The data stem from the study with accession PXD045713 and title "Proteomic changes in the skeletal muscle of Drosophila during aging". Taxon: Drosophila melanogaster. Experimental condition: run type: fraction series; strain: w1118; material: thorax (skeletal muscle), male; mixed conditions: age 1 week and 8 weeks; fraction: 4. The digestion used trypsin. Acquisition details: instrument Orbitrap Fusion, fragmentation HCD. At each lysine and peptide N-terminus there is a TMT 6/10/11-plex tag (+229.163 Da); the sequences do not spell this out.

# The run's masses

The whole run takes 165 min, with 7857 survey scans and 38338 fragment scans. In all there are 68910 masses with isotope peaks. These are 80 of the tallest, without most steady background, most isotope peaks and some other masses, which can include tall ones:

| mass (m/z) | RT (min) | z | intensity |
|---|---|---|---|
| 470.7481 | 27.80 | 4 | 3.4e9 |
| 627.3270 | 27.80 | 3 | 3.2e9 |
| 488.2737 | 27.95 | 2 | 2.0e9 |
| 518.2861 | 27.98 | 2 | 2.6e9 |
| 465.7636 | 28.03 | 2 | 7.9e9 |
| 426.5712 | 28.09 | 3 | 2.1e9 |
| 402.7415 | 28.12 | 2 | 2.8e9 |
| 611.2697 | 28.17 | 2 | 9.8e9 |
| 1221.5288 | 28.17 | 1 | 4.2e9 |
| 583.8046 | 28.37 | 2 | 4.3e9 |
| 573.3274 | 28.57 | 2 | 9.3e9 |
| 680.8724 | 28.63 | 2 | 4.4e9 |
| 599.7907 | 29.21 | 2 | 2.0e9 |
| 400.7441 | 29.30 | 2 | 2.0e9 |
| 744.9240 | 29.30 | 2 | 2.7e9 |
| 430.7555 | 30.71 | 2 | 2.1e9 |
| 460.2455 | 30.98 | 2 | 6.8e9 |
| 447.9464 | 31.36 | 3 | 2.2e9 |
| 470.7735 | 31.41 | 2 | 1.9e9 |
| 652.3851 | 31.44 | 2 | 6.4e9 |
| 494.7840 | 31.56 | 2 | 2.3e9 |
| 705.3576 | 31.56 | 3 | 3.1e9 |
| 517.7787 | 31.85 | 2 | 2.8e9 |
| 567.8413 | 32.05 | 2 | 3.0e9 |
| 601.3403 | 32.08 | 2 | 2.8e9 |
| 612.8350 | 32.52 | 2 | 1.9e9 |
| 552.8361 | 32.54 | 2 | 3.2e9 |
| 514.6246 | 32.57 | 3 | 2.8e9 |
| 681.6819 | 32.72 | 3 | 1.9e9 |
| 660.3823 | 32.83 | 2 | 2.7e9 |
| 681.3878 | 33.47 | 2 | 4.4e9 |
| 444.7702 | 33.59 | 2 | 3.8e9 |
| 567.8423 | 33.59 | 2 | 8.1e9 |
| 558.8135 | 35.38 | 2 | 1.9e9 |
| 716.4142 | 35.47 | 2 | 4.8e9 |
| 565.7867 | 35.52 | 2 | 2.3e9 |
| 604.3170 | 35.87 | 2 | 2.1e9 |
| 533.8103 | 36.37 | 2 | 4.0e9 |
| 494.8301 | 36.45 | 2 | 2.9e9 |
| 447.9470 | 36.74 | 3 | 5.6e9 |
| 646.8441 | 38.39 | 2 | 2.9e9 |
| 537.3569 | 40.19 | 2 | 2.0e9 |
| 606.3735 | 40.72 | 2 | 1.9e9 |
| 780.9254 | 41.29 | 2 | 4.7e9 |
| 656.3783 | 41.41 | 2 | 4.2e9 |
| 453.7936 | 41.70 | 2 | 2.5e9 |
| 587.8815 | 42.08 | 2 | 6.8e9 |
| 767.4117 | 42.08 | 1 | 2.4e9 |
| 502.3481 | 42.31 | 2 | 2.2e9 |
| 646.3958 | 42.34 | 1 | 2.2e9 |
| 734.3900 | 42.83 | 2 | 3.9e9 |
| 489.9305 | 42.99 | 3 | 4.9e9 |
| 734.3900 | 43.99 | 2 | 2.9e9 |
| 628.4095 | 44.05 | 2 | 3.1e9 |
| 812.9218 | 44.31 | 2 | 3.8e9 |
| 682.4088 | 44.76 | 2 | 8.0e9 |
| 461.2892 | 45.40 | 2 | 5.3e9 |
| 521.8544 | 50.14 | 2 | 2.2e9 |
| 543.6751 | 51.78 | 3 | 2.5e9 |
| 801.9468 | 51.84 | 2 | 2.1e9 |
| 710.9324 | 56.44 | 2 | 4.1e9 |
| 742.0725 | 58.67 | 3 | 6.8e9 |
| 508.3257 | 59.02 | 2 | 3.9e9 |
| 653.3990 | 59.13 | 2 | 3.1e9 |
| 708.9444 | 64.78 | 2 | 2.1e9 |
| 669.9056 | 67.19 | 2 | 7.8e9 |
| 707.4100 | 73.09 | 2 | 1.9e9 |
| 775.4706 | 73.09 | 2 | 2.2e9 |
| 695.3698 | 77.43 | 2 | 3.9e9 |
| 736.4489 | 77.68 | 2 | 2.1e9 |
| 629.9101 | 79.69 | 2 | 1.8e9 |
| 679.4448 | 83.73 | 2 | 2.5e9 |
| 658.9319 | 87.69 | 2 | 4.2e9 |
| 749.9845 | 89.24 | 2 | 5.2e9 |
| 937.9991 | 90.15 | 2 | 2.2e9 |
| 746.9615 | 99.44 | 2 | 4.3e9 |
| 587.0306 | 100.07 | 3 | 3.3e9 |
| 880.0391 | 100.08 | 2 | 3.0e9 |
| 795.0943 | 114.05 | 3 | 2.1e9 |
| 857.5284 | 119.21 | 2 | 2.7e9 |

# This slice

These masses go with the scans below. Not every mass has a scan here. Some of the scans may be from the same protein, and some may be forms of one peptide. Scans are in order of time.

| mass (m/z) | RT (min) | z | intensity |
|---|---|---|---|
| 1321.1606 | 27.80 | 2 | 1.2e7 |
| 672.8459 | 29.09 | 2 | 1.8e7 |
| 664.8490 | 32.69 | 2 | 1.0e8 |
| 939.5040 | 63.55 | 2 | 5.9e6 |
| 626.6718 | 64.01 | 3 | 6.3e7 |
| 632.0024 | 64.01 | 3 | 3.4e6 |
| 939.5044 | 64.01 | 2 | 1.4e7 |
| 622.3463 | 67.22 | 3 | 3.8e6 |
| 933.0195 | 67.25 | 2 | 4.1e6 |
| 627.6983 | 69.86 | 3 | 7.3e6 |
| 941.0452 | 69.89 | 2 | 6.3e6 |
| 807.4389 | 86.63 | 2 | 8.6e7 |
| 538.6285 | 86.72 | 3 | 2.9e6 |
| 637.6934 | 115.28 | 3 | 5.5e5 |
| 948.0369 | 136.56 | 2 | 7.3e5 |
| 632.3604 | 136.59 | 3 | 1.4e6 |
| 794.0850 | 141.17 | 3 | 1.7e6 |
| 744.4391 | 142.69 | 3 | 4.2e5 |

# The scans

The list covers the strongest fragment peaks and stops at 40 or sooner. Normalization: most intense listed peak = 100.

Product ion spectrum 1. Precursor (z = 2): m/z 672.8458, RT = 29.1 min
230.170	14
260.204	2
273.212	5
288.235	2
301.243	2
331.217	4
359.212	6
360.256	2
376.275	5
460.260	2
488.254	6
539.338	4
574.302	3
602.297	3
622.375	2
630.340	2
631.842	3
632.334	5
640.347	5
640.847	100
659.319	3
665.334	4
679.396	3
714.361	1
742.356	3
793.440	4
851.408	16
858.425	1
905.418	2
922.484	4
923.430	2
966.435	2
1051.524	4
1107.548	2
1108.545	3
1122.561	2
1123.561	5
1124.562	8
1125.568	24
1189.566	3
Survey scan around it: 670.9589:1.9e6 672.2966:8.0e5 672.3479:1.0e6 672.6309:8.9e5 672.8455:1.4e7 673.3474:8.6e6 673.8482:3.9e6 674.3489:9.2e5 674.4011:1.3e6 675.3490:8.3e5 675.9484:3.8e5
Top hit: EENGM(+15.99)YK (confidence 90%)
Peak assignments:
230.170	14	whole tag
260.204	2	none
273.212	5	none
288.235	2	none
301.243	2	none
331.217	4	a1+
359.212	6	b1+
360.256	2	none
376.275	5	y1+
460.260	2	a2+
488.254	6	b2+
539.338	4	y2+
574.302	3	a3+
602.297	3	b3+
622.375	2	y3-CH4SO+
630.340	2	none
631.842	3	none
632.334	5	none
640.347	5	none
640.847	100	precursor-CH4SO++
659.319	3	b4+
665.334	4	none
679.396	3	y4-CH4SO+
714.361	1	none
742.356	3	b5-CH4SO+
793.440	4	y5-CH4SO+
851.408	16	none
858.425	1	none
905.418	2	b6-CH4SO+
922.484	4	y6-CH4SO+
923.430	2	none
966.435	2	none
1051.524	4	none
1107.548	2	none
1108.545	3	none
1122.561	2	none
1123.561	5	none
1124.562	8	none
1125.568	24	none
1189.566	3	none

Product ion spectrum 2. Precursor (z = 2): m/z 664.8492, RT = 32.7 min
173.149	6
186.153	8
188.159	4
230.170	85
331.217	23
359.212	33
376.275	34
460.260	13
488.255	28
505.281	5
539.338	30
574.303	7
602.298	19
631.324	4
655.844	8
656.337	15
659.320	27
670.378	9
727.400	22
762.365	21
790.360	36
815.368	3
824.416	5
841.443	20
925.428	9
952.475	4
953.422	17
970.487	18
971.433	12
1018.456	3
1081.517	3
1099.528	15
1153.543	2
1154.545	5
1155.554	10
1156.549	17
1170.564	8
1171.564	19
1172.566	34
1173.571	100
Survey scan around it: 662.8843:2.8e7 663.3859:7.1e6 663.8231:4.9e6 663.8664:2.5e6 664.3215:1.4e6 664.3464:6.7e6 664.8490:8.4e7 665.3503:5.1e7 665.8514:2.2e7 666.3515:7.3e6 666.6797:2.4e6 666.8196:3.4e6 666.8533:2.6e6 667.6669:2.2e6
Against scan 1, this peptide measures about 15.99 Da lighter. The peaks in common include that scan's b1+, b2+, b3+, b4+, y1+ and y2+.
Top hit: EENGMYK (confidence 99%)
Peak assignments:
173.149	6	none
186.153	8	none
188.159	4	none
230.170	85	whole tag
331.217	23	a1+
359.212	33	b1+
376.275	34	y1+
460.260	13	a2+
488.255	28	b2+
505.281	5	none
539.338	30	y2+
574.303	7	a3+
602.298	19	b3+
631.324	4	a4+
655.844	8	precursor-H2O++
656.337	15	precursor-NH3++
659.320	27	b4+
670.378	9	y3+
727.400	22	y4+
762.365	21	a5+
790.360	36	b5+
815.368	3	none
824.416	5	y5-NH3+
841.443	20	y5+
925.428	9	a6+
952.475	4	y6-H2O+
953.422	17	b6+
970.487	18	y6+
971.433	12	none
1018.456	3	none
1081.517	3	none
1099.528	15	none
1153.543	2	none
1154.545	5	none
1155.554	10	none
1156.549	17	none
1170.564	8	none
1171.564	19	none
1172.566	34	none
1173.571	100	none

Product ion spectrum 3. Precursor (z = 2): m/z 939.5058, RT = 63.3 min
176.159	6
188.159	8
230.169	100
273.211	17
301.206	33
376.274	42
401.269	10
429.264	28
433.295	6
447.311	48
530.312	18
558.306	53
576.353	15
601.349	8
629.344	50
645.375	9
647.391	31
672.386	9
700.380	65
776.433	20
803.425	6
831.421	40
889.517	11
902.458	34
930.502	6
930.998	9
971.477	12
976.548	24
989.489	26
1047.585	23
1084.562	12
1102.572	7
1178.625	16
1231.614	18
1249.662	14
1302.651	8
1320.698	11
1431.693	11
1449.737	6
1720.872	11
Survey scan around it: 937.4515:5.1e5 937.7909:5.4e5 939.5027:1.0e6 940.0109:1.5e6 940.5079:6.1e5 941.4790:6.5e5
Top hit: AQEAAMASIEAEAK (confidence 99%)
Peak assignments:
176.159	6	none
188.159	8	none
230.169	100	whole tag
273.211	17	a1+
301.206	33	b1+
376.274	42	y1+
401.269	10	a2+
429.264	28	b2+
433.295	6	none
447.311	48	y2+
530.312	18	a3+
558.306	53	b3+
576.353	15	y3+
601.349	8	a4+
629.344	50	b4+
645.375	9	none
647.391	31	y4+
672.386	9	a5+
700.380	65	b5+
776.433	20	y5+
803.425	6	a6+
831.421	40	b6+
889.517	11	y6+
902.458	34	b7+
930.502	6	precursor-H2O++
930.998	9	precursor-NH3++
971.477	12	b8-H2O+
976.548	24	y7+
989.489	26	b8+
1047.585	23	y8+
1084.562	12	b9-H2O+
1102.572	7	b9+
1178.625	16	y9+
1231.614	18	b10+
1249.662	14	y10+
1302.651	8	b11+
1320.698	11	y11+
1431.693	11	b12+
1449.737	6	y12+
1720.872	11	none

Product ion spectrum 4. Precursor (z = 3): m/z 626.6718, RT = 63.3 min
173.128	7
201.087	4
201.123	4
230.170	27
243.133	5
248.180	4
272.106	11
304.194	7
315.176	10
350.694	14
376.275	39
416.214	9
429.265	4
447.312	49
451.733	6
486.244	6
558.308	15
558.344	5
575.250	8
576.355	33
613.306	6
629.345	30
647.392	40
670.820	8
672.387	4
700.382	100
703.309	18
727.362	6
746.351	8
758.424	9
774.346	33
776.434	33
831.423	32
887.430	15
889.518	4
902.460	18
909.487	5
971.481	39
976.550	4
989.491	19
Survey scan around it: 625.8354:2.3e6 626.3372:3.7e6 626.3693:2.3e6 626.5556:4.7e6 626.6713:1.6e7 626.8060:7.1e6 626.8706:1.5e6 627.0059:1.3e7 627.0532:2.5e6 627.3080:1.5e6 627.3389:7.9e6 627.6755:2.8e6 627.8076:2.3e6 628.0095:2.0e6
Same neutral mass as scan 3, in a different charge state and at about the same time. Recurring here: scan 3's b8+, y1+, y2+, y3+, y4+, y5+, y6+ and y7+.
Top hit: AQEAAMASIEAEAK (confidence 99%)
Peak assignments:
173.128	7	int SI-CO
201.087	4	int EA
201.123	4	int SI
230.170	27	whole tag
243.133	5	int IE
248.180	4	none
272.106	11	none
304.194	7	none
315.176	10	none
350.694	14	none
376.275	39	y1+
416.214	9	none
429.265	4	b2+
447.312	49	y2+
451.733	6	none
486.244	6	none
558.308	15	b3+
558.344	5	y3-H2O+
575.250	8	none
576.355	33	y3+
613.306	6	none
629.345	30	b4+
647.392	40	y4+
670.820	8	none
672.387	4	a5+
700.382	100	b5+
703.309	18	none
727.362	6	none
746.351	8	none
758.424	9	y5-H2O+
774.346	33	none
776.434	33	y5+
831.423	32	b6+
887.430	15	none
889.518	4	y6+
902.460	18	b7+
909.487	5	none
971.481	39	b8-H2O+
976.550	4	y7+
989.491	19	b8+

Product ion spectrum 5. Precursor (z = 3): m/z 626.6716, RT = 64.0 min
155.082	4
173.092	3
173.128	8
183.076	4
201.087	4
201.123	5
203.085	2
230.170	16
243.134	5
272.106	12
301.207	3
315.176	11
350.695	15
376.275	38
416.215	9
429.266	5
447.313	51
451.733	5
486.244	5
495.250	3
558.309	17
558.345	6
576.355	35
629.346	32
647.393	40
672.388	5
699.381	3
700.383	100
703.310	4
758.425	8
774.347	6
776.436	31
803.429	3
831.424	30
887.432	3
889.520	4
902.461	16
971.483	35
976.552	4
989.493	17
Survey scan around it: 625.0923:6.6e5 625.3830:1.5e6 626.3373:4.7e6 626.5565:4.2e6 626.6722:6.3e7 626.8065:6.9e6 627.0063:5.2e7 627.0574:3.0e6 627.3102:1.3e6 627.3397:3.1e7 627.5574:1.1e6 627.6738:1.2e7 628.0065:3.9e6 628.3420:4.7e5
The same precursor as scan 4. The peaks in common include scan 4's b8+, y1+, y2+, y3+, y4+, y5+, y6+ and y7+.
Top hit: AQEAAMASIEAEAK (confidence 99%)
Peak assignments:
155.082	4	none
173.092	3	int EA-CO
173.128	8	int SI-CO
183.076	4	int EA-H2O
201.087	4	int EA
201.123	5	int SI
203.085	2	int AM
230.170	16	whole tag
243.134	5	int IE
272.106	12	none
301.207	3	b1+
315.176	11	none
350.695	15	none
376.275	38	y1+
416.215	9	none
429.266	5	b2+
447.313	51	y2+
451.733	5	none
486.244	5	none
495.250	3	none
558.309	17	b3+
558.345	6	y3-H2O+
576.355	35	y3+
629.346	32	b4+
647.393	40	y4+
672.388	5	a5+
699.381	3	none
700.383	100	b5+
703.310	4	none
758.425	8	y5-H2O+
774.347	6	none
776.436	31	y5+
803.429	3	a6+
831.424	30	b6+
887.432	3	none
889.520	4	y6+
902.461	16	b7+
971.483	35	b8-H2O+
976.552	4	y7+
989.493	17	b8+

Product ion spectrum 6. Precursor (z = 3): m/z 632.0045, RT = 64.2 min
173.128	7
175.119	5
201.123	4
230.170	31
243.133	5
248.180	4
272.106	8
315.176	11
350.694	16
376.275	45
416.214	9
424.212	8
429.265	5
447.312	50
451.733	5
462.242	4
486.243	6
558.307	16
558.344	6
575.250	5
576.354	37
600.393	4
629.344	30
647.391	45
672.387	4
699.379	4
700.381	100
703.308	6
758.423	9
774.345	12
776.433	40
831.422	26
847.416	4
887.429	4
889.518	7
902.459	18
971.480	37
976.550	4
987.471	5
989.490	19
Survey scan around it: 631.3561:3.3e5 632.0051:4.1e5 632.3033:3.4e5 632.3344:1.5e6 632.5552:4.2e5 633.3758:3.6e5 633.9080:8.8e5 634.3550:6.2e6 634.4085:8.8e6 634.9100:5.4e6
Compared with scan 3, the neutral mass is about 15.99 Da heavier. Recurring here: scan 3's b5+, y1+, y2+, y3+, y4+, y5+, y6+ and y7+. Moved by the same mass: that scan's b6+ to 847.42.
Top hit: AQEAAM(+15.99)ASIEAEAK (confidence 99%)
Peak assignments:
173.128	7	int SI-CO
175.119	5	none
201.123	4	int SI
230.170	31	whole tag
243.133	5	int IE
248.180	4	none
272.106	8	none
315.176	11	none
350.694	16	none
376.275	45	y1+
416.214	9	none
424.212	8	none
429.265	5	b2+
447.312	50	y2+
451.733	5	none
462.242	4	none
486.243	6	none
558.307	16	b3+
558.344	6	y3-H2O+
575.250	5	none
576.354	37	y3+
600.393	4	none
629.344	30	b4+
647.391	45	y4+
672.387	4	a5+
699.379	4	none
700.381	100	b5+
703.308	6	none
758.423	9	y5-H2O+
774.345	12	none
776.433	40	y5+
831.422	26	none
847.416	4	b6+
887.429	4	none
889.518	7	y6+
902.459	18	none
971.480	37	none
976.550	4	y7+
987.471	5	b8-H2O+
989.490	19	none

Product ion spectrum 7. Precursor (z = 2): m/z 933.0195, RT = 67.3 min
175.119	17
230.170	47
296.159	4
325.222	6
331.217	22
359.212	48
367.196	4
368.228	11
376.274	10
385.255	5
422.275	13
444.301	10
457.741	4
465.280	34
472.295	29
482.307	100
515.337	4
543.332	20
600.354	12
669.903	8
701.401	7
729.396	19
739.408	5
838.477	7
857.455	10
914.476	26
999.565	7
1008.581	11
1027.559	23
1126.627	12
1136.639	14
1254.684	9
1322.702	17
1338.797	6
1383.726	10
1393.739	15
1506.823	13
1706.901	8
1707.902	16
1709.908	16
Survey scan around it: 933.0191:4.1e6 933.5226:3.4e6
Top hit: ELAGEQGLVQEPPLR (confidence 99%)
Peak assignments:
175.119	17	y1+
230.170	47	whole tag
296.159	4	none
325.222	6	none
331.217	22	a1+
359.212	48	b1+
367.196	4	none
368.228	11	y3-NH3+
376.274	10	none
385.255	5	y3+
422.275	13	none
444.301	10	a2+
457.741	4	none
465.280	34	y4-NH3+
472.295	29	b2+
482.307	100	y4+
515.337	4	a3+
543.332	20	b3+
600.354	12	b4+
669.903	8	none
701.401	7	a5+
729.396	19	b5+
739.408	5	y6+
838.477	7	y7+
857.455	10	b6+
914.476	26	b7+
999.565	7	a8+
1008.581	11	y9+
1027.559	23	b8+
1126.627	12	b9+
1136.639	14	y10+
1254.684	9	b10+
1322.702	17	y12+
1338.797	6	none
1383.726	10	b11+
1393.739	15	y13+
1506.823	13	y14+
1706.901	8	none
1707.902	16	none
1709.908	16	none

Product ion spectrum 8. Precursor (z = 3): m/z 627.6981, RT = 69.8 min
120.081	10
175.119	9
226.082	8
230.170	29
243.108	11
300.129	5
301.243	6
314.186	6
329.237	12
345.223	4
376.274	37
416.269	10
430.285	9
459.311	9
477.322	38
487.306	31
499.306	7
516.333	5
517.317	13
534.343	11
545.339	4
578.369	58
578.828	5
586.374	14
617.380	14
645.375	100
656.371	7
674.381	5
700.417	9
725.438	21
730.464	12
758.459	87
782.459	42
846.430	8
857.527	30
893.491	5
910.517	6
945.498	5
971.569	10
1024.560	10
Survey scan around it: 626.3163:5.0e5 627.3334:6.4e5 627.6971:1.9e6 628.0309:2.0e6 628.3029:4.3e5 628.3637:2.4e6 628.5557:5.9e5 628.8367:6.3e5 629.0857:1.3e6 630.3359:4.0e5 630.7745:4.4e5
Top hit: VTSQLVNQGFTTK (confidence 99%)
Peak assignments:
120.081	10	immonium F
175.119	9	none
226.082	8	none
230.170	29	whole tag
243.108	11	int NQ
300.129	5	int NQG
301.243	6	a1+
314.186	6	none
329.237	12	b1+
345.223	4	none
376.274	37	y1+
416.269	10	none
430.285	9	b2+
459.311	9	y2-H2O+
477.322	38	y2+
487.306	31	none
499.306	7	b3-H2O+
516.333	5	none
517.317	13	b3+
534.343	11	none
545.339	4	none
578.369	58	y3+
578.828	5	none
586.374	14	none
617.380	14	a4+
645.375	100	b4+
656.371	7	none
674.381	5	y10-NH3++
700.417	9	none
725.438	21	y4+
730.464	12	a5+
758.459	87	b5+
782.459	42	y5+
846.430	8	none
857.527	30	b6+
893.491	5	y6-NH3+
910.517	6	y6+
945.498	5	none
971.569	10	b7+
1024.560	10	y7+

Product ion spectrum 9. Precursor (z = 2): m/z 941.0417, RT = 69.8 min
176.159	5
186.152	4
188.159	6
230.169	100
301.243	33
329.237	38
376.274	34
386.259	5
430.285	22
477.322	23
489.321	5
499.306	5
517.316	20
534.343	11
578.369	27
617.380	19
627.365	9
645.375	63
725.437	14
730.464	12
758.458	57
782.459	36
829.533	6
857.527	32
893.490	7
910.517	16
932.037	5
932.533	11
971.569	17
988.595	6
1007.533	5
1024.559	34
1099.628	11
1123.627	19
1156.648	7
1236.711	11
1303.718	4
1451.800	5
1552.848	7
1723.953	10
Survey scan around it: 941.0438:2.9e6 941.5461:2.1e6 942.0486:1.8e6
Same neutral mass as scan 8, at another charge and at about the same time. The peaks in common include scan 8's b7+, y1+, y2+, y3+, y4+, y5+, y6+ and y7+.
Top hit: VTSQLVNQGFTTK (confidence 99%)
Peak assignments:
176.159	5	none
186.152	4	none
188.159	6	none
230.169	100	whole tag
301.243	33	a1+
329.237	38	b1+
376.274	34	y1+
386.259	5	none
430.285	22	b2+
477.322	23	y2+
489.321	5	a3+
499.306	5	b3-H2O+
517.316	20	b3+
534.343	11	none
578.369	27	y3+
617.380	19	a4+
627.365	9	b4-H2O+
645.375	63	b4+
725.437	14	y4+
730.464	12	a5+
758.458	57	b5+
782.459	36	y5+
829.533	6	a6+
857.527	32	b6+
893.490	7	y6-NH3+
910.517	16	y6+
932.037	5	precursor-H2O++
932.533	11	precursor-NH3++
971.569	17	b7+
988.595	6	none
1007.533	5	y7-NH3+
1024.559	34	y7+
1099.628	11	b8+
1123.627	19	y8+
1156.648	7	b9+
1236.711	11	y9+
1303.718	4	b10+
1451.800	5	y11+
1552.848	7	y12+
1723.953	10	none

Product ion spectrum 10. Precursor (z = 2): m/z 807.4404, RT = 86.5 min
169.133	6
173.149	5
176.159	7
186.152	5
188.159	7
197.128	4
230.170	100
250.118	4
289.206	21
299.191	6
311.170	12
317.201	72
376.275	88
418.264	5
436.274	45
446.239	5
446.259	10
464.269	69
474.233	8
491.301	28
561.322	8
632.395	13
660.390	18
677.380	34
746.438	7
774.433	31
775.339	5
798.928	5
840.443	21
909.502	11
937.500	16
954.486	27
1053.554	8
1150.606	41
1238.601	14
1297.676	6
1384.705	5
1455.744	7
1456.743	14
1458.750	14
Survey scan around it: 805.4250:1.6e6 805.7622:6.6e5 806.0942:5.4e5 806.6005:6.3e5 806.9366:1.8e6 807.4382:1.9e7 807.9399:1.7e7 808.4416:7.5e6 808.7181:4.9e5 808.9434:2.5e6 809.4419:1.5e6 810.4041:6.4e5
Top hit: SFPVNYWDK (confidence 99%)
Peak assignments:
169.133	6	int PV-CO
173.149	5	none
176.159	7	none
186.152	5	none
188.159	7	none
197.128	4	int PV
230.170	100	whole tag
250.118	4	none
289.206	21	a1+
299.191	6	none
311.170	12	int PVN
317.201	72	b1+
376.275	88	y1+
418.264	5	none
436.274	45	a2+
446.239	5	none
446.259	10	b2-H2O+
464.269	69	b2+
474.233	8	int PVNY
491.301	28	y2+
561.322	8	b3+
632.395	13	a4+
660.390	18	b4+
677.380	34	y3+
746.438	7	a5+
774.433	31	b5+
775.339	5	int PVNYWD
798.928	5	precursor-NH3++
840.443	21	y4+
909.502	11	a6+
937.500	16	b6+
954.486	27	y5+
1053.554	8	y6+
1150.606	41	y7+
1238.601	14	b8+
1297.676	6	y8+
1384.705	5	none
1455.744	7	none
1456.743	14	none
1458.750	14	none

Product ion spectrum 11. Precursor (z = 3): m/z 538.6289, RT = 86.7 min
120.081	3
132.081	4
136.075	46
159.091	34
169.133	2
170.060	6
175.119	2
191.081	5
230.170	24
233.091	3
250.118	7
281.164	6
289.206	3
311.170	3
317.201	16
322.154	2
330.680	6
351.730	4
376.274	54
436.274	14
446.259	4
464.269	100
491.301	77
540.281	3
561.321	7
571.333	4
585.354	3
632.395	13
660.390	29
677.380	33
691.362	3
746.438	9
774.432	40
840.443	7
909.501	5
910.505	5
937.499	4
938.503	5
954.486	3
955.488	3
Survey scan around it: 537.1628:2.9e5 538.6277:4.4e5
Same neutral mass as scan 10, in a different charge state and at about the same time. Shared peaks include that scan's b4+, b5+, b6+, y1+, y2+, y3+, y4+ and y5+.
Top hit: SFPVNYWDK (confidence 99%)
Peak assignments:
120.081	3	immonium F
132.081	4	none
136.075	46	immonium Y
159.091	34	immonium W
169.133	2	none
170.060	6	none
175.119	2	none
191.081	5	none
230.170	24	whole tag
233.091	3	none
250.118	7	none
281.164	6	none
289.206	3	a1+
311.170	3	int PVN
317.201	16	b1+
322.154	2	none
330.680	6	y3-NH3++
351.730	4	none
376.274	54	y1+
436.274	14	a2+
446.259	4	b2-H2O+
464.269	100	b2+
491.301	77	y2+
540.281	3	none
561.321	7	b3+
571.333	4	none
585.354	3	none
632.395	13	a4+
660.390	29	b4+
677.380	33	y3+
691.362	3	none
746.438	9	a5+
774.432	40	b5+
840.443	7	y4+
909.501	5	a6+
910.505	5	a6+ M+1
937.499	4	b6+
938.503	5	none
954.486	3	y5+
955.488	3	y5+ M+1

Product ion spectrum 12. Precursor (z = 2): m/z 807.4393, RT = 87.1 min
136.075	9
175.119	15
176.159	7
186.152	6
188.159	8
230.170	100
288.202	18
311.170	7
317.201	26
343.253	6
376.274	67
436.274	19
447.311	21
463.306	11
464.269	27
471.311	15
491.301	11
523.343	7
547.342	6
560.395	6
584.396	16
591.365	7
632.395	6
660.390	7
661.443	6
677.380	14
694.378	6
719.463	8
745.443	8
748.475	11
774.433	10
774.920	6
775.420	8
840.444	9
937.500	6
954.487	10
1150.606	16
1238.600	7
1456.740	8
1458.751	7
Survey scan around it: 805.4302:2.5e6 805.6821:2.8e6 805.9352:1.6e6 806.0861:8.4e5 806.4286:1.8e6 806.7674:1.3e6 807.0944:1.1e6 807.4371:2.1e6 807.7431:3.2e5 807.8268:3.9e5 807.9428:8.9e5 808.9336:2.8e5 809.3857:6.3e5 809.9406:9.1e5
Same neutral mass as scan 11, at another charge and at about the same time. The peaks in common include that scan's b4+, b5+, b6+, y1+, y2+, y3+, y4+ and y5+.
Top hit: SFPVNYWDK (confidence 99%)
Peak assignments:
136.075	9	immonium Y
175.119	15	none
176.159	7	none
186.152	6	none
188.159	8	none
230.170	100	whole tag
288.202	18	none
311.170	7	int PVN
317.201	26	b1+
343.253	6	none
376.274	67	y1+
436.274	19	a2+
447.311	21	none
463.306	11	none
464.269	27	b2+
471.311	15	none
491.301	11	y2+
523.343	7	none
547.342	6	none
560.395	6	none
584.396	16	none
591.365	7	none
632.395	6	a4+
660.390	7	b4+
661.443	6	none
677.380	14	y3+
694.378	6	none
719.463	8	none
745.443	8	none
748.475	11	none
774.433	10	b5+
774.920	6	none
775.420	8	none
840.444	9	y4+
937.500	6	b6+
954.487	10	y5+
1150.606	16	y7+
1238.600	7	b8+
1456.740	8	none
1458.751	7	none

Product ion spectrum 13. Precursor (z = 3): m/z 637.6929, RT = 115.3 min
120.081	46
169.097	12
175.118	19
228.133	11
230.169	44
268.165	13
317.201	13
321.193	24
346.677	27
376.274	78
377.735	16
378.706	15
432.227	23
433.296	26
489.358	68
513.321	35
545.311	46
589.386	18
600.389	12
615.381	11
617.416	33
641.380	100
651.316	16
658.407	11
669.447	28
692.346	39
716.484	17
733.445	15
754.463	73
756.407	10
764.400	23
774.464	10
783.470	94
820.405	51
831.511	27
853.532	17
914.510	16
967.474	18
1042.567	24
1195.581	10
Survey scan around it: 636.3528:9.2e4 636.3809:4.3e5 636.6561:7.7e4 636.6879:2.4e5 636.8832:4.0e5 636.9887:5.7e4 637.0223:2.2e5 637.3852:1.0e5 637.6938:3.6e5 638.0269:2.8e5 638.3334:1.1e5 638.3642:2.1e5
Top hit: SDIM(+15.99)QFLDVQLK (confidence 99%)
Peak assignments:
120.081	46	immonium F
169.097	12	none
175.118	19	none
228.133	11	int VQ
230.169	44	whole tag
268.165	13	none
317.201	13	b1+
321.193	24	none
346.677	27	none
376.274	78	y1+
377.735	16	none
378.706	15	none
432.227	23	b2+
433.296	26	none
489.358	68	y2+
513.321	35	none
545.311	46	b3+
589.386	18	none
600.389	12	y3-NH3+
615.381	11	none
617.416	33	y3+
641.380	100	none
651.316	16	none
658.407	11	none
669.447	28	none
692.346	39	b4+
716.484	17	y4+
733.445	15	none
754.463	73	none
756.407	10	b5-CH4SO+
764.400	23	none
774.464	10	none
783.470	94	none
820.405	51	b5+
831.511	27	y5+
853.532	17	none
914.510	16	none
967.474	18	b6+
1042.567	24	none
1195.581	10	b8+

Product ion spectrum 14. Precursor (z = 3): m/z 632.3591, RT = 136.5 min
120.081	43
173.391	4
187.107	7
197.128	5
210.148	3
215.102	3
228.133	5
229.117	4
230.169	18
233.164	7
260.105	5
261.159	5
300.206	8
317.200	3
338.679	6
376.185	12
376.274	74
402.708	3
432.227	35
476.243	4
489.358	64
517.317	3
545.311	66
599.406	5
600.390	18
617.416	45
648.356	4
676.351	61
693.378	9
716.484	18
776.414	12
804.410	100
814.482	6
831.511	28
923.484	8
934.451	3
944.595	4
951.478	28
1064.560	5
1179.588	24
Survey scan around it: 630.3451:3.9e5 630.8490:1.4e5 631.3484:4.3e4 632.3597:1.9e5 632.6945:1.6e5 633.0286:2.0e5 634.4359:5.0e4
Compared with scan 13, this peptide measures about 16.00 Da lighter. The peaks in common include scan 13's b1+, b2+, b3+, y1+, y2+, y3+, y4+ and y5+. Shifted by that mass: that scan's b4+ to 676.35, b5+ to 804.41, b6+ to 951.48, b8+ to 1179.59.
Top hit: SDIMQFLDVQLK (confidence 99%)
Peak assignments:
120.081	43	immonium F
173.391	4	none
187.107	7	int DV-CO
197.128	5	none
210.148	3	none
215.102	3	int DV
228.133	5	int VQ
229.117	4	int DI
230.169	18	whole tag
233.164	7	int FL-CO
260.105	5	int MQ
261.159	5	int FL
300.206	8	none
317.200	3	b1+
338.679	6	none
376.185	12	int FLD
376.274	74	y1+
402.708	3	none
432.227	35	b2+
476.243	4	none
489.358	64	y2+
517.317	3	a3+
545.311	66	b3+
599.406	5	y3-H2O+
600.390	18	y3-NH3+
617.416	45	y3+
648.356	4	a4+
676.351	61	b4+
693.378	9	none
716.484	18	y4+
776.414	12	a5+
804.410	100	b5+
814.482	6	y5-NH3+
831.511	28	y5+
923.484	8	a6+
934.451	3	b6-NH3+
944.595	4	y6+
951.478	28	b6+
1064.560	5	b7+
1179.588	24	b8+

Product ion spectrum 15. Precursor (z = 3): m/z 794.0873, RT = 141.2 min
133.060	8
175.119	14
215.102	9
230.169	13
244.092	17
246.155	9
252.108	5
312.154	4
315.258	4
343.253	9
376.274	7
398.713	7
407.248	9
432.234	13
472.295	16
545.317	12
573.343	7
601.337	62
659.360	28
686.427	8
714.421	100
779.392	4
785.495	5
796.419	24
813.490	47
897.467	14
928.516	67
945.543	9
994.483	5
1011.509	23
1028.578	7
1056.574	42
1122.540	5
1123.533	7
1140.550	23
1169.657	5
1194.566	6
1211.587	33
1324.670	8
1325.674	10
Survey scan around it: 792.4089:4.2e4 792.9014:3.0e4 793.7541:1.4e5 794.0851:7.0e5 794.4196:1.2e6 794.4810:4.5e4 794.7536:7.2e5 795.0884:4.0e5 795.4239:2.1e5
Top hit: LEELVDQLAENTHNLWAR (confidence 99%)
Peak assignments:
133.060	8	none
175.119	14	y1+
215.102	9	int VD
230.169	13	whole tag
244.092	17	int DQ
246.155	9	y2+
252.108	5	int HN
312.154	4	none
315.258	4	a1+
343.253	9	b1+
376.274	7	none
398.713	7	y6++
407.248	9	none
432.234	13	y3+
472.295	16	b2+
545.317	12	y4+
573.343	7	a3+
601.337	62	b3+
659.360	28	y5+
686.427	8	a4+
714.421	100	b4+
779.392	4	y6-NH3+
785.495	5	a5+
796.419	24	y6+
813.490	47	b5+
897.467	14	y7+
928.516	67	b6+
945.543	9	none
994.483	5	y8-NH3+
1011.509	23	y8+
1028.578	7	a7+
1056.574	42	b7+
1122.540	5	y9-H2O+
1123.533	7	y9-NH3+
1140.550	23	y9+
1169.657	5	b8+
1194.566	6	y10-NH3+
1211.587	33	y10+
1324.670	8	y11+
1325.674	10	y11+ M+1

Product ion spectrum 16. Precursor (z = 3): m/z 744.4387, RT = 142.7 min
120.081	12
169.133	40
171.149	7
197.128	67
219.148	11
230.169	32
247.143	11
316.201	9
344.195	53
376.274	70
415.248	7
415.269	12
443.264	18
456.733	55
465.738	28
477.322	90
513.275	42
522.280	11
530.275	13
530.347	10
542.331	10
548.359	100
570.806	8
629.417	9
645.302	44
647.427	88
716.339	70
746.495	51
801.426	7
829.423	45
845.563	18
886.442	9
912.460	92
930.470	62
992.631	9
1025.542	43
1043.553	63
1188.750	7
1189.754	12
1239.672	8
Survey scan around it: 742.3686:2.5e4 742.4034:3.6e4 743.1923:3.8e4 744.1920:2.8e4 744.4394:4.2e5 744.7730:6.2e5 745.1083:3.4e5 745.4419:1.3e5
Top hit: NADDALTLPVFVVVATK (confidence 99%)
Peak assignments:
120.081	12	immonium F
169.133	40	int PV-CO
171.149	7	none
197.128	67	int PV
219.148	11	int VF-CO
230.169	32	whole tag
247.143	11	int VF
316.201	9	none
344.195	53	int PVF
376.274	70	y1+
415.248	7	b2+
415.269	12	none
443.264	18	int PVFV
456.733	55	none
465.738	28	none
477.322	90	y2+
513.275	42	none
522.280	11	none
530.275	13	b3+
530.347	10	y3-H2O+
542.331	10	int PVFVV
548.359	100	y3+
570.806	8	none
629.417	9	y4-H2O+
645.302	44	b4+
647.427	88	y4+
716.339	70	b5+
746.495	51	y5+
801.426	7	a6+
829.423	45	b6+
845.563	18	y6+
886.442	9	none
912.460	92	b7-H2O+
930.470	62	b7+
992.631	9	y7+
1025.542	43	b8-H2O+
1043.553	63	b8+
1188.750	7	y9+
1189.754	12	none
1239.672	8	b10+

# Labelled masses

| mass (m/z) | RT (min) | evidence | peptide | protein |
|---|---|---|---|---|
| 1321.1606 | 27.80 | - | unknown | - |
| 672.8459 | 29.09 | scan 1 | EENGM(+15.99)YK | RyR |
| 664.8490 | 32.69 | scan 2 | EENGMYK | RyR |
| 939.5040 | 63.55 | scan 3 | AQEAAMASIEAEAK | RyR |
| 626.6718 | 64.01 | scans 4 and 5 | AQEAAMASIEAEAK | RyR |
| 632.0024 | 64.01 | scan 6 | AQEAAM(+15.99)ASIEAEAK | RyR |
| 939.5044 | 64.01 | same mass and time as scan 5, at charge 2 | AQEAAMASIEAEAK | RyR |
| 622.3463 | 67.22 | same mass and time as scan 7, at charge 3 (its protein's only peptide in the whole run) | ELAGEQGLVQEPPLR | IA-2 (rests on one peptide) |
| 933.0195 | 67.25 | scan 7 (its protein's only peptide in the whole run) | ELAGEQGLVQEPPLR | IA-2 (rests on one peptide) |
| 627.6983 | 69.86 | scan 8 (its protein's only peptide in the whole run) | VTSQLVNQGFTTK | Hyccin (rests on one peptide) |
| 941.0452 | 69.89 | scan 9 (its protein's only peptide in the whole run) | VTSQLVNQGFTTK | Hyccin (rests on one peptide) |
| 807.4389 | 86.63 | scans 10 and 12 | SFPVNYWDK | RyR |
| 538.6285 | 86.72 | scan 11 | SFPVNYWDK | RyR |
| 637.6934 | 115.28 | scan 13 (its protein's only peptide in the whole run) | SDIM(+15.99)QFLDVQLK | Jheh1 (rests on one peptide) |
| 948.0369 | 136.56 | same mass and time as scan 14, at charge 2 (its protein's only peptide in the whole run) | SDIMQFLDVQLK | Jheh1 (rests on one peptide) |
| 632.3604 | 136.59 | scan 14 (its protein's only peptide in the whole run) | SDIMQFLDVQLK | Jheh1 (rests on one peptide) |
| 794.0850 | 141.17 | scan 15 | LEELVDQLAENTHNLWAR | RyR |
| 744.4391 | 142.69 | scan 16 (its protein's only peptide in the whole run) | NADDALTLPVFVVVATK | CG2614 (rests on one peptide) |

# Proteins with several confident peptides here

- Scans 1, 2, 3, 4, 5, 6, 10, 11, 12 and 15: 4 peptides of Ryanodine receptor (RyR, Q24498). These scans cover residues 983-1000, 4530-4536, 4600-4613 and 4801-4809 of its 5127 residues.